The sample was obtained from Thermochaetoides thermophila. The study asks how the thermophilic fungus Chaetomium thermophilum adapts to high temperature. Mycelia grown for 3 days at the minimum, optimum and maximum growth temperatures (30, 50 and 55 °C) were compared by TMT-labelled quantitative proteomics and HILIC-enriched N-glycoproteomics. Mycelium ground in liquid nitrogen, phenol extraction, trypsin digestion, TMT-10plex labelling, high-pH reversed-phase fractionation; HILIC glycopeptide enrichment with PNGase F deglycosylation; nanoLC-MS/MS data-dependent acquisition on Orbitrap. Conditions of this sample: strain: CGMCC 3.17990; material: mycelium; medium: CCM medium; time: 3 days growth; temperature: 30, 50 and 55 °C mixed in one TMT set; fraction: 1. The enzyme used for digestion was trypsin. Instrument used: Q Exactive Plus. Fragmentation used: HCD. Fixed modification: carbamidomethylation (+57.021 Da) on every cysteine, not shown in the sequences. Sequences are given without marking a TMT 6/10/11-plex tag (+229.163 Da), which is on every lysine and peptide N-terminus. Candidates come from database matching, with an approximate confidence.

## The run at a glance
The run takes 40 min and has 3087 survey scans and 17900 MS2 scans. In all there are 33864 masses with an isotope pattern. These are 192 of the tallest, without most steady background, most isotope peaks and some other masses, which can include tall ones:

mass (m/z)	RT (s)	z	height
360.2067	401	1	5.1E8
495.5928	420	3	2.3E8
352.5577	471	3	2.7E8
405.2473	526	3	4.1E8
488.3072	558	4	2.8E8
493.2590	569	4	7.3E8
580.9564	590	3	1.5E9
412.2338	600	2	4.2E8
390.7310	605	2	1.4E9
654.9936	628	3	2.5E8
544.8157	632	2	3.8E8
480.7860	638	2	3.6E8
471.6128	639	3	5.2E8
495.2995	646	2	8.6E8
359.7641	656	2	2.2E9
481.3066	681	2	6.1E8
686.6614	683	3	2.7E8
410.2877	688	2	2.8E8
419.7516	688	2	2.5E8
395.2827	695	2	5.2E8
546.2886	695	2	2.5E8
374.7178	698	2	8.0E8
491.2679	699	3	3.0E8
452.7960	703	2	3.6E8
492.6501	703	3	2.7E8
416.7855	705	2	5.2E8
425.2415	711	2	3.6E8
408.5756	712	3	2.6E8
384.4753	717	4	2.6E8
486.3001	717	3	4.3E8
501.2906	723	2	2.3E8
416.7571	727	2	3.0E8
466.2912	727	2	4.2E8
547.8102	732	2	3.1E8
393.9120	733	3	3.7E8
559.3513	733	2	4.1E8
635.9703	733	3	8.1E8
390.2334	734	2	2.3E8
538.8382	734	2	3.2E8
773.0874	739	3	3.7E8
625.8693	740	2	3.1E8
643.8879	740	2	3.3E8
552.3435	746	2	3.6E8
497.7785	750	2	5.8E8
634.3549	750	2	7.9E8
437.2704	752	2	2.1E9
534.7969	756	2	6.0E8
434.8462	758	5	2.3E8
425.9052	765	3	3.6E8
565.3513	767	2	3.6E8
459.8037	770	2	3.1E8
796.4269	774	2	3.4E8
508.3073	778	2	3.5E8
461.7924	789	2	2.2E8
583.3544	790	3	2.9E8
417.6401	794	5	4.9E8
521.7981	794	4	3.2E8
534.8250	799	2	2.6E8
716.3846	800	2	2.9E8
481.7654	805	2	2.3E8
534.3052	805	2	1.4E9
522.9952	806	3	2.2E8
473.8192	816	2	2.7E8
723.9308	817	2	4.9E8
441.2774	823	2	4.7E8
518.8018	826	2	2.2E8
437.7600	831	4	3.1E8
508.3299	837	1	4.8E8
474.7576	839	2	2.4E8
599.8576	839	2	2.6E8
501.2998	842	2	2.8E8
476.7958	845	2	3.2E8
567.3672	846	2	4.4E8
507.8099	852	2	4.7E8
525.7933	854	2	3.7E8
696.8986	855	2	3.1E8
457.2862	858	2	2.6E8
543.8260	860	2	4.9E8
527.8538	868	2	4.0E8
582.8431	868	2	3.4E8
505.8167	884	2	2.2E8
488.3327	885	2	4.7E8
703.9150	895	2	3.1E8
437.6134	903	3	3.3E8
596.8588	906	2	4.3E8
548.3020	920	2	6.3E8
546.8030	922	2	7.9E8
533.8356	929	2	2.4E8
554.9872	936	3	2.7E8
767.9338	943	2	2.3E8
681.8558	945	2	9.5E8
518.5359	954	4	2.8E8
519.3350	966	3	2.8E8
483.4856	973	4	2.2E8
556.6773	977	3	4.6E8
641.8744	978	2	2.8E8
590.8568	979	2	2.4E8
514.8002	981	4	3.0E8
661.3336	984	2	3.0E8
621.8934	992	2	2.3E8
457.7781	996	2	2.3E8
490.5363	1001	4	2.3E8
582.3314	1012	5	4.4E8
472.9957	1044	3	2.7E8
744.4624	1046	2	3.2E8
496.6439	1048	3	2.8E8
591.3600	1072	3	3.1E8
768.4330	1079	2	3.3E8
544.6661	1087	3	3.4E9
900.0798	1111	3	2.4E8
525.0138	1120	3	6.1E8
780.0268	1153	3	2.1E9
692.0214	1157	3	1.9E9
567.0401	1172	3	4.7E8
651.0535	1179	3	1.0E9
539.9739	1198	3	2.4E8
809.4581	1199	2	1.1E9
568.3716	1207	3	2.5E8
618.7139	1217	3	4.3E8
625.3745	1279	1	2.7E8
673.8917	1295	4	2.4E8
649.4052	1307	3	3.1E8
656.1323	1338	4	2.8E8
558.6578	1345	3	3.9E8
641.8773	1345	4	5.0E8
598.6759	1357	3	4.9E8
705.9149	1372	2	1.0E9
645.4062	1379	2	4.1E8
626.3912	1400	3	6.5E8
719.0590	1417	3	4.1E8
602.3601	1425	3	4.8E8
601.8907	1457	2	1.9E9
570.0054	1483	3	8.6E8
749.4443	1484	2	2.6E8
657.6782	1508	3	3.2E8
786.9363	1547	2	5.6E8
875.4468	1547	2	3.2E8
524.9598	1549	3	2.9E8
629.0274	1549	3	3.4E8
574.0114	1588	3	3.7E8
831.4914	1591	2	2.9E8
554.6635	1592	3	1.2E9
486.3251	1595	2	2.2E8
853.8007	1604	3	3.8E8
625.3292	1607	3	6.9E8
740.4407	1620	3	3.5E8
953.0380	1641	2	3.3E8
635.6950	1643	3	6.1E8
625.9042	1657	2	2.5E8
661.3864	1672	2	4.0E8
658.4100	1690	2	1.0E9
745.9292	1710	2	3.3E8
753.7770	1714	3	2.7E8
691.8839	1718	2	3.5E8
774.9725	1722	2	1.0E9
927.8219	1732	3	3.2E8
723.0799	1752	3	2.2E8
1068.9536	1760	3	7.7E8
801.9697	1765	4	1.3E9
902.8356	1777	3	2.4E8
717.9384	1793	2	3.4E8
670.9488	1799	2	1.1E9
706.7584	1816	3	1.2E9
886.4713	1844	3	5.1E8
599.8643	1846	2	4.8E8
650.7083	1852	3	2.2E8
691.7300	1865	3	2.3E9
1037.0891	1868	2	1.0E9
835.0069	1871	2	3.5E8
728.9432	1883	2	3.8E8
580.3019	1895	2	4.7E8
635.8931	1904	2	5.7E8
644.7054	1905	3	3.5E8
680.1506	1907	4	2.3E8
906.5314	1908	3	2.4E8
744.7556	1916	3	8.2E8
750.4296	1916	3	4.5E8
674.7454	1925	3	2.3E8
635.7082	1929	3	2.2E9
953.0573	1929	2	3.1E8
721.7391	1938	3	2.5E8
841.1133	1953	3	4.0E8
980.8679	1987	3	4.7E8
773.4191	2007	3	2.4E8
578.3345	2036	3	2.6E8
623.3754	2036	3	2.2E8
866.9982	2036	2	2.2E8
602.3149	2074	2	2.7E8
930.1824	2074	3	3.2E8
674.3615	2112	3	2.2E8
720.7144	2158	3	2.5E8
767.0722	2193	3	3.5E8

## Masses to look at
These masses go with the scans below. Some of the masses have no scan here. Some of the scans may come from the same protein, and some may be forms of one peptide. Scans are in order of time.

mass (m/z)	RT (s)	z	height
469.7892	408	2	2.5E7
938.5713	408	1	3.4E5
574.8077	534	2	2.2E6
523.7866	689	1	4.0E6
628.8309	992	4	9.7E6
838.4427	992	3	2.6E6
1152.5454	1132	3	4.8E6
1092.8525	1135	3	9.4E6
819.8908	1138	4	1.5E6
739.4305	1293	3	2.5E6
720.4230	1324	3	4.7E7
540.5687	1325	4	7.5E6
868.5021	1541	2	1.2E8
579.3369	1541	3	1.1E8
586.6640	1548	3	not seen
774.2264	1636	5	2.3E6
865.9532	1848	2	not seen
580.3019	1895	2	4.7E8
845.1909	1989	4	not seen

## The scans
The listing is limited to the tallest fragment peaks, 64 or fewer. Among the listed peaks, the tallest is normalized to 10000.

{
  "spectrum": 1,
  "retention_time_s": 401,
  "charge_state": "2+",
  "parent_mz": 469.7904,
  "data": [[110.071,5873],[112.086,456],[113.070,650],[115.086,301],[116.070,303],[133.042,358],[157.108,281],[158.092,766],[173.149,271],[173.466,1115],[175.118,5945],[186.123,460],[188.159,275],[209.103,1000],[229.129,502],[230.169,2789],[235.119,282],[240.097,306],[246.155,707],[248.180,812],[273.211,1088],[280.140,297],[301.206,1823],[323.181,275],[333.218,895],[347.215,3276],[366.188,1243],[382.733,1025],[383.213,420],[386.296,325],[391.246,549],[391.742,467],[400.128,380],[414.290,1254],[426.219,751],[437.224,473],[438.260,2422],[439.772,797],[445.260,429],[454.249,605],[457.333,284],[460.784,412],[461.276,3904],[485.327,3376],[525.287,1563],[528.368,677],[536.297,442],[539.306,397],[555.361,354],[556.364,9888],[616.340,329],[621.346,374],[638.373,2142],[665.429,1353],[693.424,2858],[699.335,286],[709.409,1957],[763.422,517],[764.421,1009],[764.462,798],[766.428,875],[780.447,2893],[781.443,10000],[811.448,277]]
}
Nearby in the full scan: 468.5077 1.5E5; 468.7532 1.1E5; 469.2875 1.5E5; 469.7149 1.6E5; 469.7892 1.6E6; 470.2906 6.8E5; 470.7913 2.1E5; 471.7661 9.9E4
Fragment annotation: 175.118: y(1), 246.155: y(2), 383.213: y(3), 454.249: y(4), 525.287: y(5), 638.373: y(6), 301.206: b(1), 414.290: b(2), 485.327: b(3), 556.364: b(4), 693.424: b(5), 347.215: b(5)++, 764.462: b(6), 382.733: b(6)++, 157.108: y(1)-H2O, 158.092: y(1)-NH3, 229.129: y(2)-NH3, 366.188: y(3)-NH3, 437.224: y(4)-NH3, 621.346: y(6)-NH3, 273.211: a(1), 386.296: a(2), 457.333: a(3), 528.368: a(4), 665.429: a(5), 460.784: precursor-H2O++, 461.276: precursor-NH3++, 209.103: int(AH), 280.140: int(AAH), 110.071: imm H, 112.086: imm R-NH3, 230.169: cleaved tag
Shortlist:
- ALAAHAR - 0.99
Source protein: Methyltransferase-like protein (CTHT_0004390, G0RZV9, Chaetomium thermophilum)

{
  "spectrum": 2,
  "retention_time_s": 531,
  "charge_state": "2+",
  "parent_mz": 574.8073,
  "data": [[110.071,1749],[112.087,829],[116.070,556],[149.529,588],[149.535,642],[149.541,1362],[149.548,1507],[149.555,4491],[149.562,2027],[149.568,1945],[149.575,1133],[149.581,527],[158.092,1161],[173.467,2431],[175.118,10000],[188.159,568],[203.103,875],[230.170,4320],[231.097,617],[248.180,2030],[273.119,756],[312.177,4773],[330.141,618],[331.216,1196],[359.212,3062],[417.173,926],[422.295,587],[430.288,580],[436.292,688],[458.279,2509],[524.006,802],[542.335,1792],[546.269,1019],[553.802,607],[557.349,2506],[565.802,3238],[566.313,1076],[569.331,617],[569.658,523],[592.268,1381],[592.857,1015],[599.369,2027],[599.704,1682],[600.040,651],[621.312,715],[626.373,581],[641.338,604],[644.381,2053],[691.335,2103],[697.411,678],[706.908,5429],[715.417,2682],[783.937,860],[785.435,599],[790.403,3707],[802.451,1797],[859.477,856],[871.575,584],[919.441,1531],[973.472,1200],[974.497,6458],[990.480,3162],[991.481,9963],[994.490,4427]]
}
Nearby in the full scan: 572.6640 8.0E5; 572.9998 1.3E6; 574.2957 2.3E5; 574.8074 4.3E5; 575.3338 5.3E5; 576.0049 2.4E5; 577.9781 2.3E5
Fragment annotation: 175.118: y(1), 592.268: y(6), 691.335: y(7), 790.403: y(8), 359.212: b(1), 458.279: b(2), 557.349: b(3), 644.381: b(4), 715.417: b(5), 802.451: b(6), 859.477: b(7), 974.497: b(8), 158.092: y(1)-NH3, 273.119: y(2)-NH3, 330.141: y(3)-NH3, 417.173: y(4)-NH3, 626.373: b(4)-H2O, 697.411: b(5)-H2O, 331.216: a(1), 430.288: a(2), 565.802: precursor-H2O++, 112.087: imm R-NH3, 230.170: cleaved tag
Shortlist:
- EVVSASGDR - 0.99
Source protein: F-box domain-containing protein (CTHT_0019790, G0S361, Chaetomium thermophilum)

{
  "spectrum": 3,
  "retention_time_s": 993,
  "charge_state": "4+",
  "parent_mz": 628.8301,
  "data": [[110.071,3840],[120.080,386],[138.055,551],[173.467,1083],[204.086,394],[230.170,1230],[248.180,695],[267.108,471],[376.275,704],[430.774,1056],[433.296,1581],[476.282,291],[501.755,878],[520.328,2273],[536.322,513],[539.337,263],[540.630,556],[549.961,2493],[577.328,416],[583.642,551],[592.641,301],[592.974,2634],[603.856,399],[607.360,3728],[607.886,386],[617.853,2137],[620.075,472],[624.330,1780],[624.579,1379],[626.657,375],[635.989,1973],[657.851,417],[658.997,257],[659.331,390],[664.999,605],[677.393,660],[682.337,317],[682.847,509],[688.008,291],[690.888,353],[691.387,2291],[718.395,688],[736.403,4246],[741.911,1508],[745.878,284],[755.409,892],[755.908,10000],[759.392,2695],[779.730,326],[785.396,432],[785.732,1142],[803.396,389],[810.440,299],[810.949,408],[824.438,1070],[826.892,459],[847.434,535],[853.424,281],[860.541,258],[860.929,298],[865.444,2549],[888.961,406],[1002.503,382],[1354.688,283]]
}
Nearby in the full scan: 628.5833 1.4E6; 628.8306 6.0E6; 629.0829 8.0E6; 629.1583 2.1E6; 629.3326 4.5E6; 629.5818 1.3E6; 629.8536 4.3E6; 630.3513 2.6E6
Fragment annotation: 376.275: y(1), 433.296: y(2), 520.328: y(3), 607.360: y(4), 736.403: y(5), 865.444: y(6), 1002.503: y(7), 501.755: y(7)++, 826.892: y(13)++, 860.541: b(3), 430.774: b(3)++, 536.322: b(6)++, 617.853: b(7)++, 691.387: b(8)++, 755.908: b(9)++, 824.438: b(10)++, 549.961: b(10)+++, 888.961: b(11)++, 592.974: b(11)+++, 635.989: b(12)+++, 664.999: b(13)+++, 718.395: y(5)-H2O, 847.434: y(6)-H2O, 624.330: precursor-H2O++++, 624.579: precursor-NH3++++, 267.108: int(EH), 110.071: imm H, 120.080: imm F, 230.170: cleaved tag
Shortlist:
- CLKPGGYFEHEESSGK - 0.99
Source protein: Methyltransferase-like protein (CTHT_0004390, G0RZV9, Chaetomium thermophilum)

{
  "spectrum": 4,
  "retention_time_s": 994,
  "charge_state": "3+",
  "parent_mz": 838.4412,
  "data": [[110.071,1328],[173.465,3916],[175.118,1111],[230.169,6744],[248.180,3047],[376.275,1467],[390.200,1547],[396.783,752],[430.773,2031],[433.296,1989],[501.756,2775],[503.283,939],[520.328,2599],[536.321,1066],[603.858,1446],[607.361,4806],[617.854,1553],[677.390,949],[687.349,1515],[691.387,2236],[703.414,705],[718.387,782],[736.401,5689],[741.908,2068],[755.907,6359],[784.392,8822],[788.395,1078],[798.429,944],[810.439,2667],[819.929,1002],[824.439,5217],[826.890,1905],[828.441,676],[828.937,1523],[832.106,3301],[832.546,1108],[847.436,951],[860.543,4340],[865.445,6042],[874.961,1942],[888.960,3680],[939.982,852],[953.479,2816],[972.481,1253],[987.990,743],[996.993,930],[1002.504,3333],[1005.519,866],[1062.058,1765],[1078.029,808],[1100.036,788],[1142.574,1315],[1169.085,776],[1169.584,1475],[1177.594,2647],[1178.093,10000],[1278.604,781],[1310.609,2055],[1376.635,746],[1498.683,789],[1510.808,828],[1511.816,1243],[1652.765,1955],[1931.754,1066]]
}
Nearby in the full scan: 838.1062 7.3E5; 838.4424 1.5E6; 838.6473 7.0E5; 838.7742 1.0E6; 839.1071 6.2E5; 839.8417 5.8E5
Fragment annotation: 376.275: y(1), 433.296: y(2), 520.328: y(3), 607.361: y(4), 736.401: y(5), 865.445: y(6), 1002.504: y(7), 501.756: y(7)++, 1278.604: y(9), 1652.765: y(13), 826.890: y(13)++, 1005.519: y(14)++, 1062.058: y(15)++, 390.200: b(1), 503.283: b(2), 860.543: b(3), 430.773: b(3)++, 536.321: b(6)++, 617.854: b(7)++, 691.387: b(8)++, 1510.808: b(9), 755.907: b(9)++, 824.439: b(10)++, 888.960: b(11)++, 953.479: b(12)++, 996.993: b(13)++, 718.387: y(5)-H2O, 847.436: y(6)-H2O, 987.990: b(13)-H2O++, 832.546: a(3), 832.106: precursor-H2O+++, 110.071: imm H, 230.169: cleaved tag, 1511.816: b(9) isotope
Shortlist:
- CLKPGGYFEHEESSGK at M+1 - 0.99
Source protein: Methyltransferase-like protein (CTHT_0004390, G0RZV9, Chaetomium thermophilum)

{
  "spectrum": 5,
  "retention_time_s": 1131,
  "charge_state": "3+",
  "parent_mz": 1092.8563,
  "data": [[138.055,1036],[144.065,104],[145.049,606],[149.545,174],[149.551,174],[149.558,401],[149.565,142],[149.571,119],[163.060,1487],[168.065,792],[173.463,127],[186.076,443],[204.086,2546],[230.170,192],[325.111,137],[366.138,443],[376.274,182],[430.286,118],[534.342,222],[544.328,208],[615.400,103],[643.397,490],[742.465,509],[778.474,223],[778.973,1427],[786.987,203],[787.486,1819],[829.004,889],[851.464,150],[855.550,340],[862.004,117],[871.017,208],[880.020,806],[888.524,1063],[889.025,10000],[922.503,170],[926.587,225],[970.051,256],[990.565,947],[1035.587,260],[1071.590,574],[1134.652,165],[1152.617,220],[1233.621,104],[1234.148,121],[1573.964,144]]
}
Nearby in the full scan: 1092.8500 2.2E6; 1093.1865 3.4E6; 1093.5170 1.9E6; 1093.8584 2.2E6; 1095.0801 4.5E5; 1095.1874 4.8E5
Fragment annotation: 376.274: y(1), 534.342: y(3), 430.286: b(2), 544.328: b(3), 643.397: b(4), 742.465: b(5), 855.550: b(6), 926.587: b(7), 615.400: a(4), 138.055: HexNAc fragment oxonium, 144.065: HexNAc fragment oxonium, 168.065: HexNAc-2H2O oxonium, 186.076: HexNAc-H2O oxonium, 204.086: HexNAc oxonium, 366.138: HexHexNAc oxonium, 787.486: Y0++, 889.025: Y1++, 990.565: Y2++, 1071.590: Y3++, 1152.617: Y4++, 1573.964: Y0, 230.170: cleaved tag
Shortlist:
- SLNVVLAN[Glycan:HexNAc2Hex8]GTK - 0.90
Source protein: Putative FAD binding protein (CTHT_0046740, G0S9Q6, Chaetomium thermophilum)

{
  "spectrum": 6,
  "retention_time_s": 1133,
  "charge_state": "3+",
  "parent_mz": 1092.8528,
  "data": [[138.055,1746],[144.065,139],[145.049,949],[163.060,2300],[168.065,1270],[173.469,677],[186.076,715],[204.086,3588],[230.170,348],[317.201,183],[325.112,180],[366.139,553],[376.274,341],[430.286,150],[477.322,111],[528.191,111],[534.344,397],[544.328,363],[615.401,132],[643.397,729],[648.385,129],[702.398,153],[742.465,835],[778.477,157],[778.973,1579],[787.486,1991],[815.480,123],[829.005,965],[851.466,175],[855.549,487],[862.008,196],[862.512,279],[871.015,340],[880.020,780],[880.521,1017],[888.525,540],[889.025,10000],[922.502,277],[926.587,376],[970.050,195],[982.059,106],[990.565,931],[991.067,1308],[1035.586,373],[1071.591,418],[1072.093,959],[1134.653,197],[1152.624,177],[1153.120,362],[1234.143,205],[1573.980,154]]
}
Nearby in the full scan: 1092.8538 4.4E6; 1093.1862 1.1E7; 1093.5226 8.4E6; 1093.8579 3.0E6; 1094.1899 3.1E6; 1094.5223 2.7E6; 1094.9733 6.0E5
Fragment annotation: 376.274: y(1), 477.322: y(2), 534.344: y(3), 648.385: y(4), 317.201: b(1), 430.286: b(2), 544.328: b(3), 643.397: b(4), 742.465: b(5), 855.549: b(6), 926.587: b(7), 702.398: y(5)-NH3, 815.480: y(6)-NH3, 615.401: a(4), 138.055: HexNAc fragment oxonium, 144.065: HexNAc fragment oxonium, 168.065: HexNAc-2H2O oxonium, 186.076: HexNAc-H2O oxonium, 204.086: HexNAc oxonium, 366.139: HexHexNAc oxonium, 528.191: Hex2HexNAc oxonium, 787.486: Y0++, 889.025: Y1++, 990.565: Y2++, 1071.591: Y3++, 1152.624: Y4++, 230.170: cleaved tag, 991.067: Y2++ isotope, 1072.093: Y3++ isotope, 1153.120: Y4++ isotope
Shortlist:
- SLNVVLAN[Glycan:HexNAc2Hex8]GTK - 0.90
Source protein: Putative FAD binding protein (CTHT_0046740, G0S9Q6, Chaetomium thermophilum)

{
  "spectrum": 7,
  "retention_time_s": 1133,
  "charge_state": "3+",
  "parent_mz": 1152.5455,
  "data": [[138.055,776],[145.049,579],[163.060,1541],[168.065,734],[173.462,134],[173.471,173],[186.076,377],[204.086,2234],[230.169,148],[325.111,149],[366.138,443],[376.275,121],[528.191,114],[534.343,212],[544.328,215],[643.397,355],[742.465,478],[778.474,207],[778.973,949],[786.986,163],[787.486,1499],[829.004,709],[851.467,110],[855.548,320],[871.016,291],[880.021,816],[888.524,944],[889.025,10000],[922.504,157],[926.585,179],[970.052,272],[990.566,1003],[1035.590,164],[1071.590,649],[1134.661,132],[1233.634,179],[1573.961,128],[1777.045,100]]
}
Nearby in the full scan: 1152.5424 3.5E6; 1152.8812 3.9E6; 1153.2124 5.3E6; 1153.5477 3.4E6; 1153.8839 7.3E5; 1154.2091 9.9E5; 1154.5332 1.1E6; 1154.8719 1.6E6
Fragment annotation: 376.275: y(1), 534.343: y(3), 544.328: b(3), 643.397: b(4), 742.465: b(5), 855.548: b(6), 926.585: b(7), 138.055: HexNAc fragment oxonium, 168.065: HexNAc-2H2O oxonium, 186.076: HexNAc-H2O oxonium, 204.086: HexNAc oxonium, 366.138: HexHexNAc oxonium, 528.191: Hex2HexNAc oxonium, 787.486: Y0++, 889.025: Y1++, 990.566: Y2++, 1071.590: Y3++, 1233.634: Y5++, 1573.961: Y0, 1777.045: Y1, 230.169: cleaved tag
Shortlist:
- SLNVVLANGTK, glycosylated (about 1882 Da of glycan, composition uncertain) - 0.90
Source protein: Putative FAD binding protein (CTHT_0046740, G0S9Q6, Chaetomium thermophilum)

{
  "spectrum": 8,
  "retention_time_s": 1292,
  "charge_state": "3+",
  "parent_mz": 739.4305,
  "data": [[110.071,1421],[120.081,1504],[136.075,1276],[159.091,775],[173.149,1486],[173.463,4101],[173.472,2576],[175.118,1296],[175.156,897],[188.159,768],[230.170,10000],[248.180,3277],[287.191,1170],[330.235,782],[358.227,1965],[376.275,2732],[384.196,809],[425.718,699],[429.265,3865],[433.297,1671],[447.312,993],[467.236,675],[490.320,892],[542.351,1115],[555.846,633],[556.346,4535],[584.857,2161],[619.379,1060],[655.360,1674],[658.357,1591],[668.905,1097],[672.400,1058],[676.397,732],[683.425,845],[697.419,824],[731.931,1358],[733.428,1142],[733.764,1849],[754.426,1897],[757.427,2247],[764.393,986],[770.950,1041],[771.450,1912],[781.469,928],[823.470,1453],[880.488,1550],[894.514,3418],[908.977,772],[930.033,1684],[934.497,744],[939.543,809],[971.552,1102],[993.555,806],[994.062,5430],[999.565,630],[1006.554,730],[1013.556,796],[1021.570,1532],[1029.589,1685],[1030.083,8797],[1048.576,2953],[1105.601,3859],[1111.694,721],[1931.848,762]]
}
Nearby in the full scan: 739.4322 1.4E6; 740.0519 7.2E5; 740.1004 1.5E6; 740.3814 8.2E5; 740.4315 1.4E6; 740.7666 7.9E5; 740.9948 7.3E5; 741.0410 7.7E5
Fragment annotation: no ion series assigned
Shortlist: no peptide assigned

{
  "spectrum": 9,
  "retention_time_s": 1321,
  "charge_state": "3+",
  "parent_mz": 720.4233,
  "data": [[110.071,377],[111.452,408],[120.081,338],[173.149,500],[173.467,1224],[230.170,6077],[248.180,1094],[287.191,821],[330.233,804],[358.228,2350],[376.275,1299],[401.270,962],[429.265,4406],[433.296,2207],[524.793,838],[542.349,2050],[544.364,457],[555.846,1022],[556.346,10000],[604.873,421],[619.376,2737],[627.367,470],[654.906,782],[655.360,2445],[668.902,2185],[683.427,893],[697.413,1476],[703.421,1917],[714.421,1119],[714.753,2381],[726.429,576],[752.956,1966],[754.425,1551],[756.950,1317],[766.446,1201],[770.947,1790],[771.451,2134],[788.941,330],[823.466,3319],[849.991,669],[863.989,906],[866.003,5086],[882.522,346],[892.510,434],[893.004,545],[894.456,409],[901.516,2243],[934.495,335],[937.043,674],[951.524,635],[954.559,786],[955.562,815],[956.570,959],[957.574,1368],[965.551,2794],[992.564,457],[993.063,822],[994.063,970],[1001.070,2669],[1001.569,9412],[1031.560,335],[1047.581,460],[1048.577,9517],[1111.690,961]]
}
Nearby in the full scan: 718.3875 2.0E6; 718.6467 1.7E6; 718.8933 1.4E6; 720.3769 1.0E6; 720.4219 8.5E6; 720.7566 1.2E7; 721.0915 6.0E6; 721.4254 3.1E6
Fragment annotation: 376.275: y(1), 433.296: y(2), 619.376: y(3), 766.446: y(4), 823.466: y(5), 951.524: y(6), 1048.577: y(7), 524.793: y(7)++, 703.421: y(8)++, 752.956: y(9)++, 866.003: y(11)++, 901.516: y(12)++, 937.043: y(13)++, 287.191: b(1), 358.228: b(2), 429.265: b(3), 655.360: b(5), 754.425: b(6), 1111.690: b(7), 556.346: b(7)++, 604.873: b(8)++, 668.902: b(9)++, 697.413: b(10)++, 770.947: b(11)++, 863.989: b(12)++, 934.495: y(6)-NH3, 1031.560: y(7)-NH3, 893.004: y(12)-NH3++, 330.233: a(2), 401.270: a(3), 627.367: a(5), 726.429: a(6), 714.421: precursor-H2O+++, 714.753: precursor-NH3+++, 683.427: int(PEVK), 120.081: imm F, 230.170: cleaved tag, 771.451: b(11)++ isotope
Shortlist:
- GAAPEVKPQGFWGK - 0.99
Source protein: ATP synthase f chain-like protein (CTHT_0039330, G0S3Y6, Chaetomium thermophilum)

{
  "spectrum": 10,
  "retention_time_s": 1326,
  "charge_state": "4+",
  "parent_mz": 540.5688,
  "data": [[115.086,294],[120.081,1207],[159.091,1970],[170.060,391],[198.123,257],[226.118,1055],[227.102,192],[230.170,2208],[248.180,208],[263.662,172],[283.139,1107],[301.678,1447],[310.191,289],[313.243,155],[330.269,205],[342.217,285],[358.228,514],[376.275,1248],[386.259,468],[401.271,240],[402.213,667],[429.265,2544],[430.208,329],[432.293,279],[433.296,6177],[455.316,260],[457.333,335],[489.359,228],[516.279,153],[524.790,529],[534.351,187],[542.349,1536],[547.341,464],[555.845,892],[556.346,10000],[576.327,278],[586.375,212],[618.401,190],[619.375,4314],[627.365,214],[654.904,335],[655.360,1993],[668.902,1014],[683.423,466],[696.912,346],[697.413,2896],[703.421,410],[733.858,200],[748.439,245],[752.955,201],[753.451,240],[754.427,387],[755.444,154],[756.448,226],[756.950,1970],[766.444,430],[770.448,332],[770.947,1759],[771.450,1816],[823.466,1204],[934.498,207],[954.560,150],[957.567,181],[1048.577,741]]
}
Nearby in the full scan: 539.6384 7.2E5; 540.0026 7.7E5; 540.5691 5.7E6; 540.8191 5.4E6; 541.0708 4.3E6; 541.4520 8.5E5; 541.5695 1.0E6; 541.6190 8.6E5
The same neutral mass as scan 9, in a different charge state and at about the same time. Recurring here: scan 9's y(2), y(3), y(4), y(5), y(7), y(7)++, y(8)++ and y(9)++.
Fragment annotation: 376.275: y(1), 433.296: y(2), 619.375: y(3), 310.191: y(3)++, 766.444: y(4), 823.466: y(5), 1048.577: y(7), 524.790: y(7)++, 703.421: y(8)++, 752.955: y(9)++, 358.228: b(2), 429.265: b(3), 655.360: b(5), 754.427: b(6), 556.346: b(7)++, 668.902: b(9)++, 697.413: b(10)++, 770.947: b(11)++, 301.678: y(3)-NH3++, 934.498: y(6)-NH3, 516.279: y(7)-NH3++, 547.341: b(7)-H2O++, 401.271: a(3), 627.365: a(5), 198.123: int(PQ-CO), 226.118: int(PQ), 227.102: int(PE), 283.139: int(PQG), 430.208: int(PQGF), 455.316: int(KP), 457.333: int(VK), 586.375: int(EVK), 683.423: int(PEVK), 120.081: imm F, 159.091: imm W, 230.170: cleaved tag, 753.451: y(9)++ isotope, 771.450: b(11)++ isotope
Shortlist:
- GAAPEVKPQGFWGK - 0.99
Source protein: ATP synthase f chain-like protein (CTHT_0039330, G0S3Y6, Chaetomium thermophilum)

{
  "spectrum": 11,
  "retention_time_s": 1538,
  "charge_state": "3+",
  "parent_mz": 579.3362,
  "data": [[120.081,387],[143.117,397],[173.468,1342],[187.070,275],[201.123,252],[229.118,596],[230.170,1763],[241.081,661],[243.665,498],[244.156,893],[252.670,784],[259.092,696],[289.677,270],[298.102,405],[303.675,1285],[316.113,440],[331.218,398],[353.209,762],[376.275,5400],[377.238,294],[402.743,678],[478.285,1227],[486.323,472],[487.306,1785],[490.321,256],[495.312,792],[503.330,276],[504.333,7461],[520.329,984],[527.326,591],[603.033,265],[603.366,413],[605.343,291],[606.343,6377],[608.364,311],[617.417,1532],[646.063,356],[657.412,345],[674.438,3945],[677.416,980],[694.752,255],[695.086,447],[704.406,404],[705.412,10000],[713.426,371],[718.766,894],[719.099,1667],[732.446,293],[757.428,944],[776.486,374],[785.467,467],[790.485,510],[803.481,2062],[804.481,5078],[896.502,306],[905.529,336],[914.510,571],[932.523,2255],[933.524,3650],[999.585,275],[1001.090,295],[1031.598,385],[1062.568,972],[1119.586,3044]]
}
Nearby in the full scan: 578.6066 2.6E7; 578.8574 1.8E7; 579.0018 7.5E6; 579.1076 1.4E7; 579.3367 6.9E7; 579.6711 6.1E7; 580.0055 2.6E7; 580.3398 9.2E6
Fragment annotation: 376.275: y(1), 504.333: y(2), 252.670: y(2)++, 617.417: y(3), 674.438: y(4), 803.481: y(5), 932.523: y(6), 1031.598: y(7), 331.218: b(1), 478.285: b(2), 606.343: b(3), 705.412: b(4), 804.481: b(5), 933.524: b(6), 1062.568: b(7), 1119.586: b(8), 486.323: y(2)-H2O, 487.306: y(2)-NH3, 244.156: y(2)-NH3++, 657.412: y(4)-NH3, 785.467: y(5)-H2O, 914.510: y(6)-H2O, 677.416: a(4), 776.486: a(5), 905.529: a(6), 187.070: int(EG), 201.123: int(VE-CO), 229.118: int(VE), 241.081: int(EE-H2O), 259.092: int(EE), 298.102: int(EEG-H2O), 316.113: int(EEG), 120.081: imm F, 230.170: cleaved tag
Shortlist:
- TFQVVEEGLQK - 0.99
Source protein: Methyltransferase-like protein (CTHT_0004390, G0RZV9, Chaetomium thermophilum)

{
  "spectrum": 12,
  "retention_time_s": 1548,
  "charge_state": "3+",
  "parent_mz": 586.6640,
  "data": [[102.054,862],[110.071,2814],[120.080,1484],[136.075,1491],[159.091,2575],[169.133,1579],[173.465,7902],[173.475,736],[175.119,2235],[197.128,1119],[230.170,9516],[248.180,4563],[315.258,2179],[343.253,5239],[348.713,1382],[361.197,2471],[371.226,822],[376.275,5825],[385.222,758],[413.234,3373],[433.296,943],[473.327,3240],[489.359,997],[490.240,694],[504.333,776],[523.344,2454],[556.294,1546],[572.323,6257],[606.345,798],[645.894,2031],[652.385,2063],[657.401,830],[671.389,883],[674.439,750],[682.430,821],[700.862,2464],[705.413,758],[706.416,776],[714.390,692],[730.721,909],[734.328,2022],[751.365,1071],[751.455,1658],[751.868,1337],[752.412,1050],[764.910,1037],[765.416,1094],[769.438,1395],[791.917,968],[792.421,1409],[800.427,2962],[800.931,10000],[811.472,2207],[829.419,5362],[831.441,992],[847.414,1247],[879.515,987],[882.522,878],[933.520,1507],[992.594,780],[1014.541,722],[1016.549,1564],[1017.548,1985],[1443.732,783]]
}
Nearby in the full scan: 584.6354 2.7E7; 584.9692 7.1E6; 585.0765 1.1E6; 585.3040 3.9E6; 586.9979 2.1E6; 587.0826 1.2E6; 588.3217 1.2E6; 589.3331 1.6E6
Fragment annotation: 376.275: y(1), 504.333: y(2), 674.439: y(4), 413.234: y(5)++, 714.390: y(10)++, 606.345: b(3), 705.413: b(4), 933.520: b(6), 102.054: imm E, 120.080: imm F, 230.170: cleaved tag
Shortlist:
- TFQVVEEGLQK with a sodium ion in place of a proton (+21.982 Da); the site is not settled - 0.40
Source protein: Methyltransferase-like protein (CTHT_0004390, G0RZV9, Chaetomium thermophilum), if the peptide is right

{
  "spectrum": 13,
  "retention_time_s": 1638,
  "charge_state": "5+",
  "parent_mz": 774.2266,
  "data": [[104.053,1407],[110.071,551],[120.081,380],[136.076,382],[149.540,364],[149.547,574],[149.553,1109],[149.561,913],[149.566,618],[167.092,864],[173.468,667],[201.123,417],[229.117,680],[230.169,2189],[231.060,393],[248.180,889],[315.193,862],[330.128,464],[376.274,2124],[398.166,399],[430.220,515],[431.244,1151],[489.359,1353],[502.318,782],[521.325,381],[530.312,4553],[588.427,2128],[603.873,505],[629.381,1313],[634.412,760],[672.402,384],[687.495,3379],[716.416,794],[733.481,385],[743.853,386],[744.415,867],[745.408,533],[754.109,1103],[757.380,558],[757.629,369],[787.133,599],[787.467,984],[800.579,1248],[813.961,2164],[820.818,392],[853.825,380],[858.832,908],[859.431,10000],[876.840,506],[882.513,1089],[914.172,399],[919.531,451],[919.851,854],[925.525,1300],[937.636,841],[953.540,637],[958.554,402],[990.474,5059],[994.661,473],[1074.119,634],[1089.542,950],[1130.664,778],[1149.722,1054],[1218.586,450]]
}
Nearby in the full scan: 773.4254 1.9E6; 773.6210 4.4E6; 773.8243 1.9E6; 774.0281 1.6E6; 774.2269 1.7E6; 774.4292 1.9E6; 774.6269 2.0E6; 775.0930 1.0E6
Fragment annotation: no ion series assigned
Shortlist: no peptide assigned

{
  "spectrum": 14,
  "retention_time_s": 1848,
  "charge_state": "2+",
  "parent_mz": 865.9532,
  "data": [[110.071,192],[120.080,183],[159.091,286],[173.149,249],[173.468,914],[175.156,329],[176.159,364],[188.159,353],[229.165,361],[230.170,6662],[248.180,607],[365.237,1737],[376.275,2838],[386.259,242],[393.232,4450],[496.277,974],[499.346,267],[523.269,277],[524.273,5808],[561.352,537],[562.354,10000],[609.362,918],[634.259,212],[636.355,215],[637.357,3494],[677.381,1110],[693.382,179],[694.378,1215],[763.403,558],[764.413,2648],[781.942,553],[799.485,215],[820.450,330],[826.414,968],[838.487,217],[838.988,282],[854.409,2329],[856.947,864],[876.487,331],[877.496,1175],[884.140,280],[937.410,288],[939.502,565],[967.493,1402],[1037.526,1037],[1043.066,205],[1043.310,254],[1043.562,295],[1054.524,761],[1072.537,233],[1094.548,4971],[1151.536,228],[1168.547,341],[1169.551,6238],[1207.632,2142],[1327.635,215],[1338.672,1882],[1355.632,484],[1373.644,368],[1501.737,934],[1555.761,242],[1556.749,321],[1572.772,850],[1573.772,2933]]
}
Fragment annotation: 376.275: y(1), 562.354: y(2), 677.381: y(3), 764.413: y(4), 877.496: y(5), 1037.526: y(6), 1094.548: y(7), 1207.632: y(8), 1338.672: y(9), 393.232: b(1), 524.273: b(2), 637.357: b(3), 694.378: b(4), 854.409: b(5), 967.493: b(6), 1054.524: b(7), 1169.551: b(8), 1355.632: b(9), 1151.536: b(8)-H2O, 365.237: a(1), 496.277: a(2), 609.362: a(3), 826.414: a(5), 939.502: a(6), 1327.635: a(9), 856.947: precursor-H2O++, 159.091: imm W, 230.170: cleaved tag
Shortlist:
- YMIGCISDWK - 0.99
Source protein: Methyltransferase-like protein (CTHT_0004390, G0RZV9, Chaetomium thermophilum)

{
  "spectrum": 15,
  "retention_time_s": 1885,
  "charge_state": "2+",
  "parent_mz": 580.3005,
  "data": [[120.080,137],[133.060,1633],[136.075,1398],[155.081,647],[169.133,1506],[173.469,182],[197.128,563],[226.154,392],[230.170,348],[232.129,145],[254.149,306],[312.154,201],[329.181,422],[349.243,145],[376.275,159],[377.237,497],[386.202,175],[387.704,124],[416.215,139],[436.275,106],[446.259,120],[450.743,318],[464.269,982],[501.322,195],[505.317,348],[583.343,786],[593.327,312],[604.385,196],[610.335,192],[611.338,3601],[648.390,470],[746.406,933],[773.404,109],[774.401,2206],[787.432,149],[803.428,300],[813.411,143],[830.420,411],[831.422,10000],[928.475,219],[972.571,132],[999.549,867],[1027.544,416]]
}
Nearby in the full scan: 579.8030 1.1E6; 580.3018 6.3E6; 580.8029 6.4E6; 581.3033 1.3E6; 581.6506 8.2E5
Fragment annotation: 133.060: y(1), 232.129: y(2), 329.181: y(3), 386.202: y(4), 377.237: b(1), 464.269: b(2), 611.338: b(3), 774.401: b(4), 831.422: b(5), 928.475: b(6), 1027.544: b(7), 312.154: y(3)-NH3, 446.259: b(2)-H2O, 593.327: b(3)-H2O, 813.411: b(5)-H2O, 349.243: a(1), 436.275: a(2), 583.343: a(3), 746.406: a(4), 803.428: a(5), 999.549: a(7), 155.081: int(GP), 169.133: int(PV-CO), 197.128: int(PV), 254.149: int(GPV), 120.080: imm F, 136.075: imm Y, 230.170: cleaved tag
Shortlist:
- FSFYGPVN - 0.99
Source protein: Putative FAD binding protein (CTHT_0046740, G0S9Q6, Chaetomium thermophilum)

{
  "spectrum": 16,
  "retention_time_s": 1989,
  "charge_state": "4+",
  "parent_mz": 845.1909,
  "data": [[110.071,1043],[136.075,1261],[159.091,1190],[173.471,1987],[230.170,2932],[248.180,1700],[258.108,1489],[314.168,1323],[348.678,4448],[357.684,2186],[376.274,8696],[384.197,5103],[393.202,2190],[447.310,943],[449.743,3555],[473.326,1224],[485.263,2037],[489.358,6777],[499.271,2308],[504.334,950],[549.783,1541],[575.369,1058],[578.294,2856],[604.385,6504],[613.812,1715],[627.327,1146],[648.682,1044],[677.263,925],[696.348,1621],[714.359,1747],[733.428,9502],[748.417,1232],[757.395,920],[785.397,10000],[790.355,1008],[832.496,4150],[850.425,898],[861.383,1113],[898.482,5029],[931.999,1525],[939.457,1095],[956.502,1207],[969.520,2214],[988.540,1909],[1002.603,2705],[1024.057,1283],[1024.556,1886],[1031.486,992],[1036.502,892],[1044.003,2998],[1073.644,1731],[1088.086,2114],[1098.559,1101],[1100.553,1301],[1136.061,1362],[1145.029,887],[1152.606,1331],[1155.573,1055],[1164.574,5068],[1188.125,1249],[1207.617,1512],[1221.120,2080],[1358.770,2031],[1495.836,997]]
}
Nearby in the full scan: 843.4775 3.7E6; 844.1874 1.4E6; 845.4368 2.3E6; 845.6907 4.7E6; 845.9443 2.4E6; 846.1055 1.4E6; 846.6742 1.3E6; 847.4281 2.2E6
Fragment annotation: no ion series assigned
Shortlist: no peptide assigned

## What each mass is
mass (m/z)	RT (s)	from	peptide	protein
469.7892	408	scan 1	ALAAHAR	Methyltransferase-like protein (G0RZV9)
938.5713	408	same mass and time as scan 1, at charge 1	ALAAHAR	Methyltransferase-like protein (G0RZV9)
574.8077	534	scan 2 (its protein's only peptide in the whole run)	EVVSASGDR	F-box domain-containing protein (G0S361) (rests on one peptide)
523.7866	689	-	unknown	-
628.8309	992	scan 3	CLKPGGYFEHEESSGK	Methyltransferase-like protein (G0RZV9)
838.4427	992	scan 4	CLKPGGYFEHEESSGK at M+1	Methyltransferase-like protein (G0RZV9)
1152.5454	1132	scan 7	SLNVVLANGTK, glycosylated (about 1882 Da of glycan, composition uncertain)	Putative FAD binding protein (G0S9Q6)
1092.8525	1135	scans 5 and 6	SLNVVLAN[Glycan:HexNAc2Hex8]GTK	Putative FAD binding protein (G0S9Q6)
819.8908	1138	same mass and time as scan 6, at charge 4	SLNVVLAN[Glycan:HexNAc2Hex8]GTK	Putative FAD binding protein (G0S9Q6)
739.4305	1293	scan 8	unknown	-
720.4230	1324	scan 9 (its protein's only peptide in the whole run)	GAAPEVKPQGFWGK	ATP synthase f chain-like protein (G0S3Y6) (rests on one peptide)
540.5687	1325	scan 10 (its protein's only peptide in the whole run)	GAAPEVKPQGFWGK	ATP synthase f chain-like protein (G0S3Y6) (rests on one peptide)
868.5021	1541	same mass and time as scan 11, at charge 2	TFQVVEEGLQK	Methyltransferase-like protein (G0RZV9)
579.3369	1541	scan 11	TFQVVEEGLQK	Methyltransferase-like protein (G0RZV9)
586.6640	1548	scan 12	TFQVVEEGLQK plus a sodium ion in place of a proton (+21.982 Da), site not determined (only a guess)	Methyltransferase-like protein (G0RZV9), if the peptide is right
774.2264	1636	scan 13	unknown	-
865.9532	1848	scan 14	YMIGCISDWK	Methyltransferase-like protein (G0RZV9)
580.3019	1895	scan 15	FSFYGPVN	Putative FAD binding protein (G0S9Q6)
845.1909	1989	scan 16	unknown	-

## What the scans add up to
- Scans 1, 3, 4, 11 and 14: 4 peptides of Methyltransferase-like protein (CTHT_0004390, G0RZV9, Chaetomium thermophilum). These scans cover residues 184-193, 202-217, 248-258 and 323-329 of its 352 residues. Scan 12 may belong here too.
- Scans 5, 6, 7 and 15: 2 peptides of Putative FAD binding protein (CTHT_0046740, G0S9Q6, Chaetomium thermophilum). These scans cover residues 209-219 and 507-514 of its 514 residues.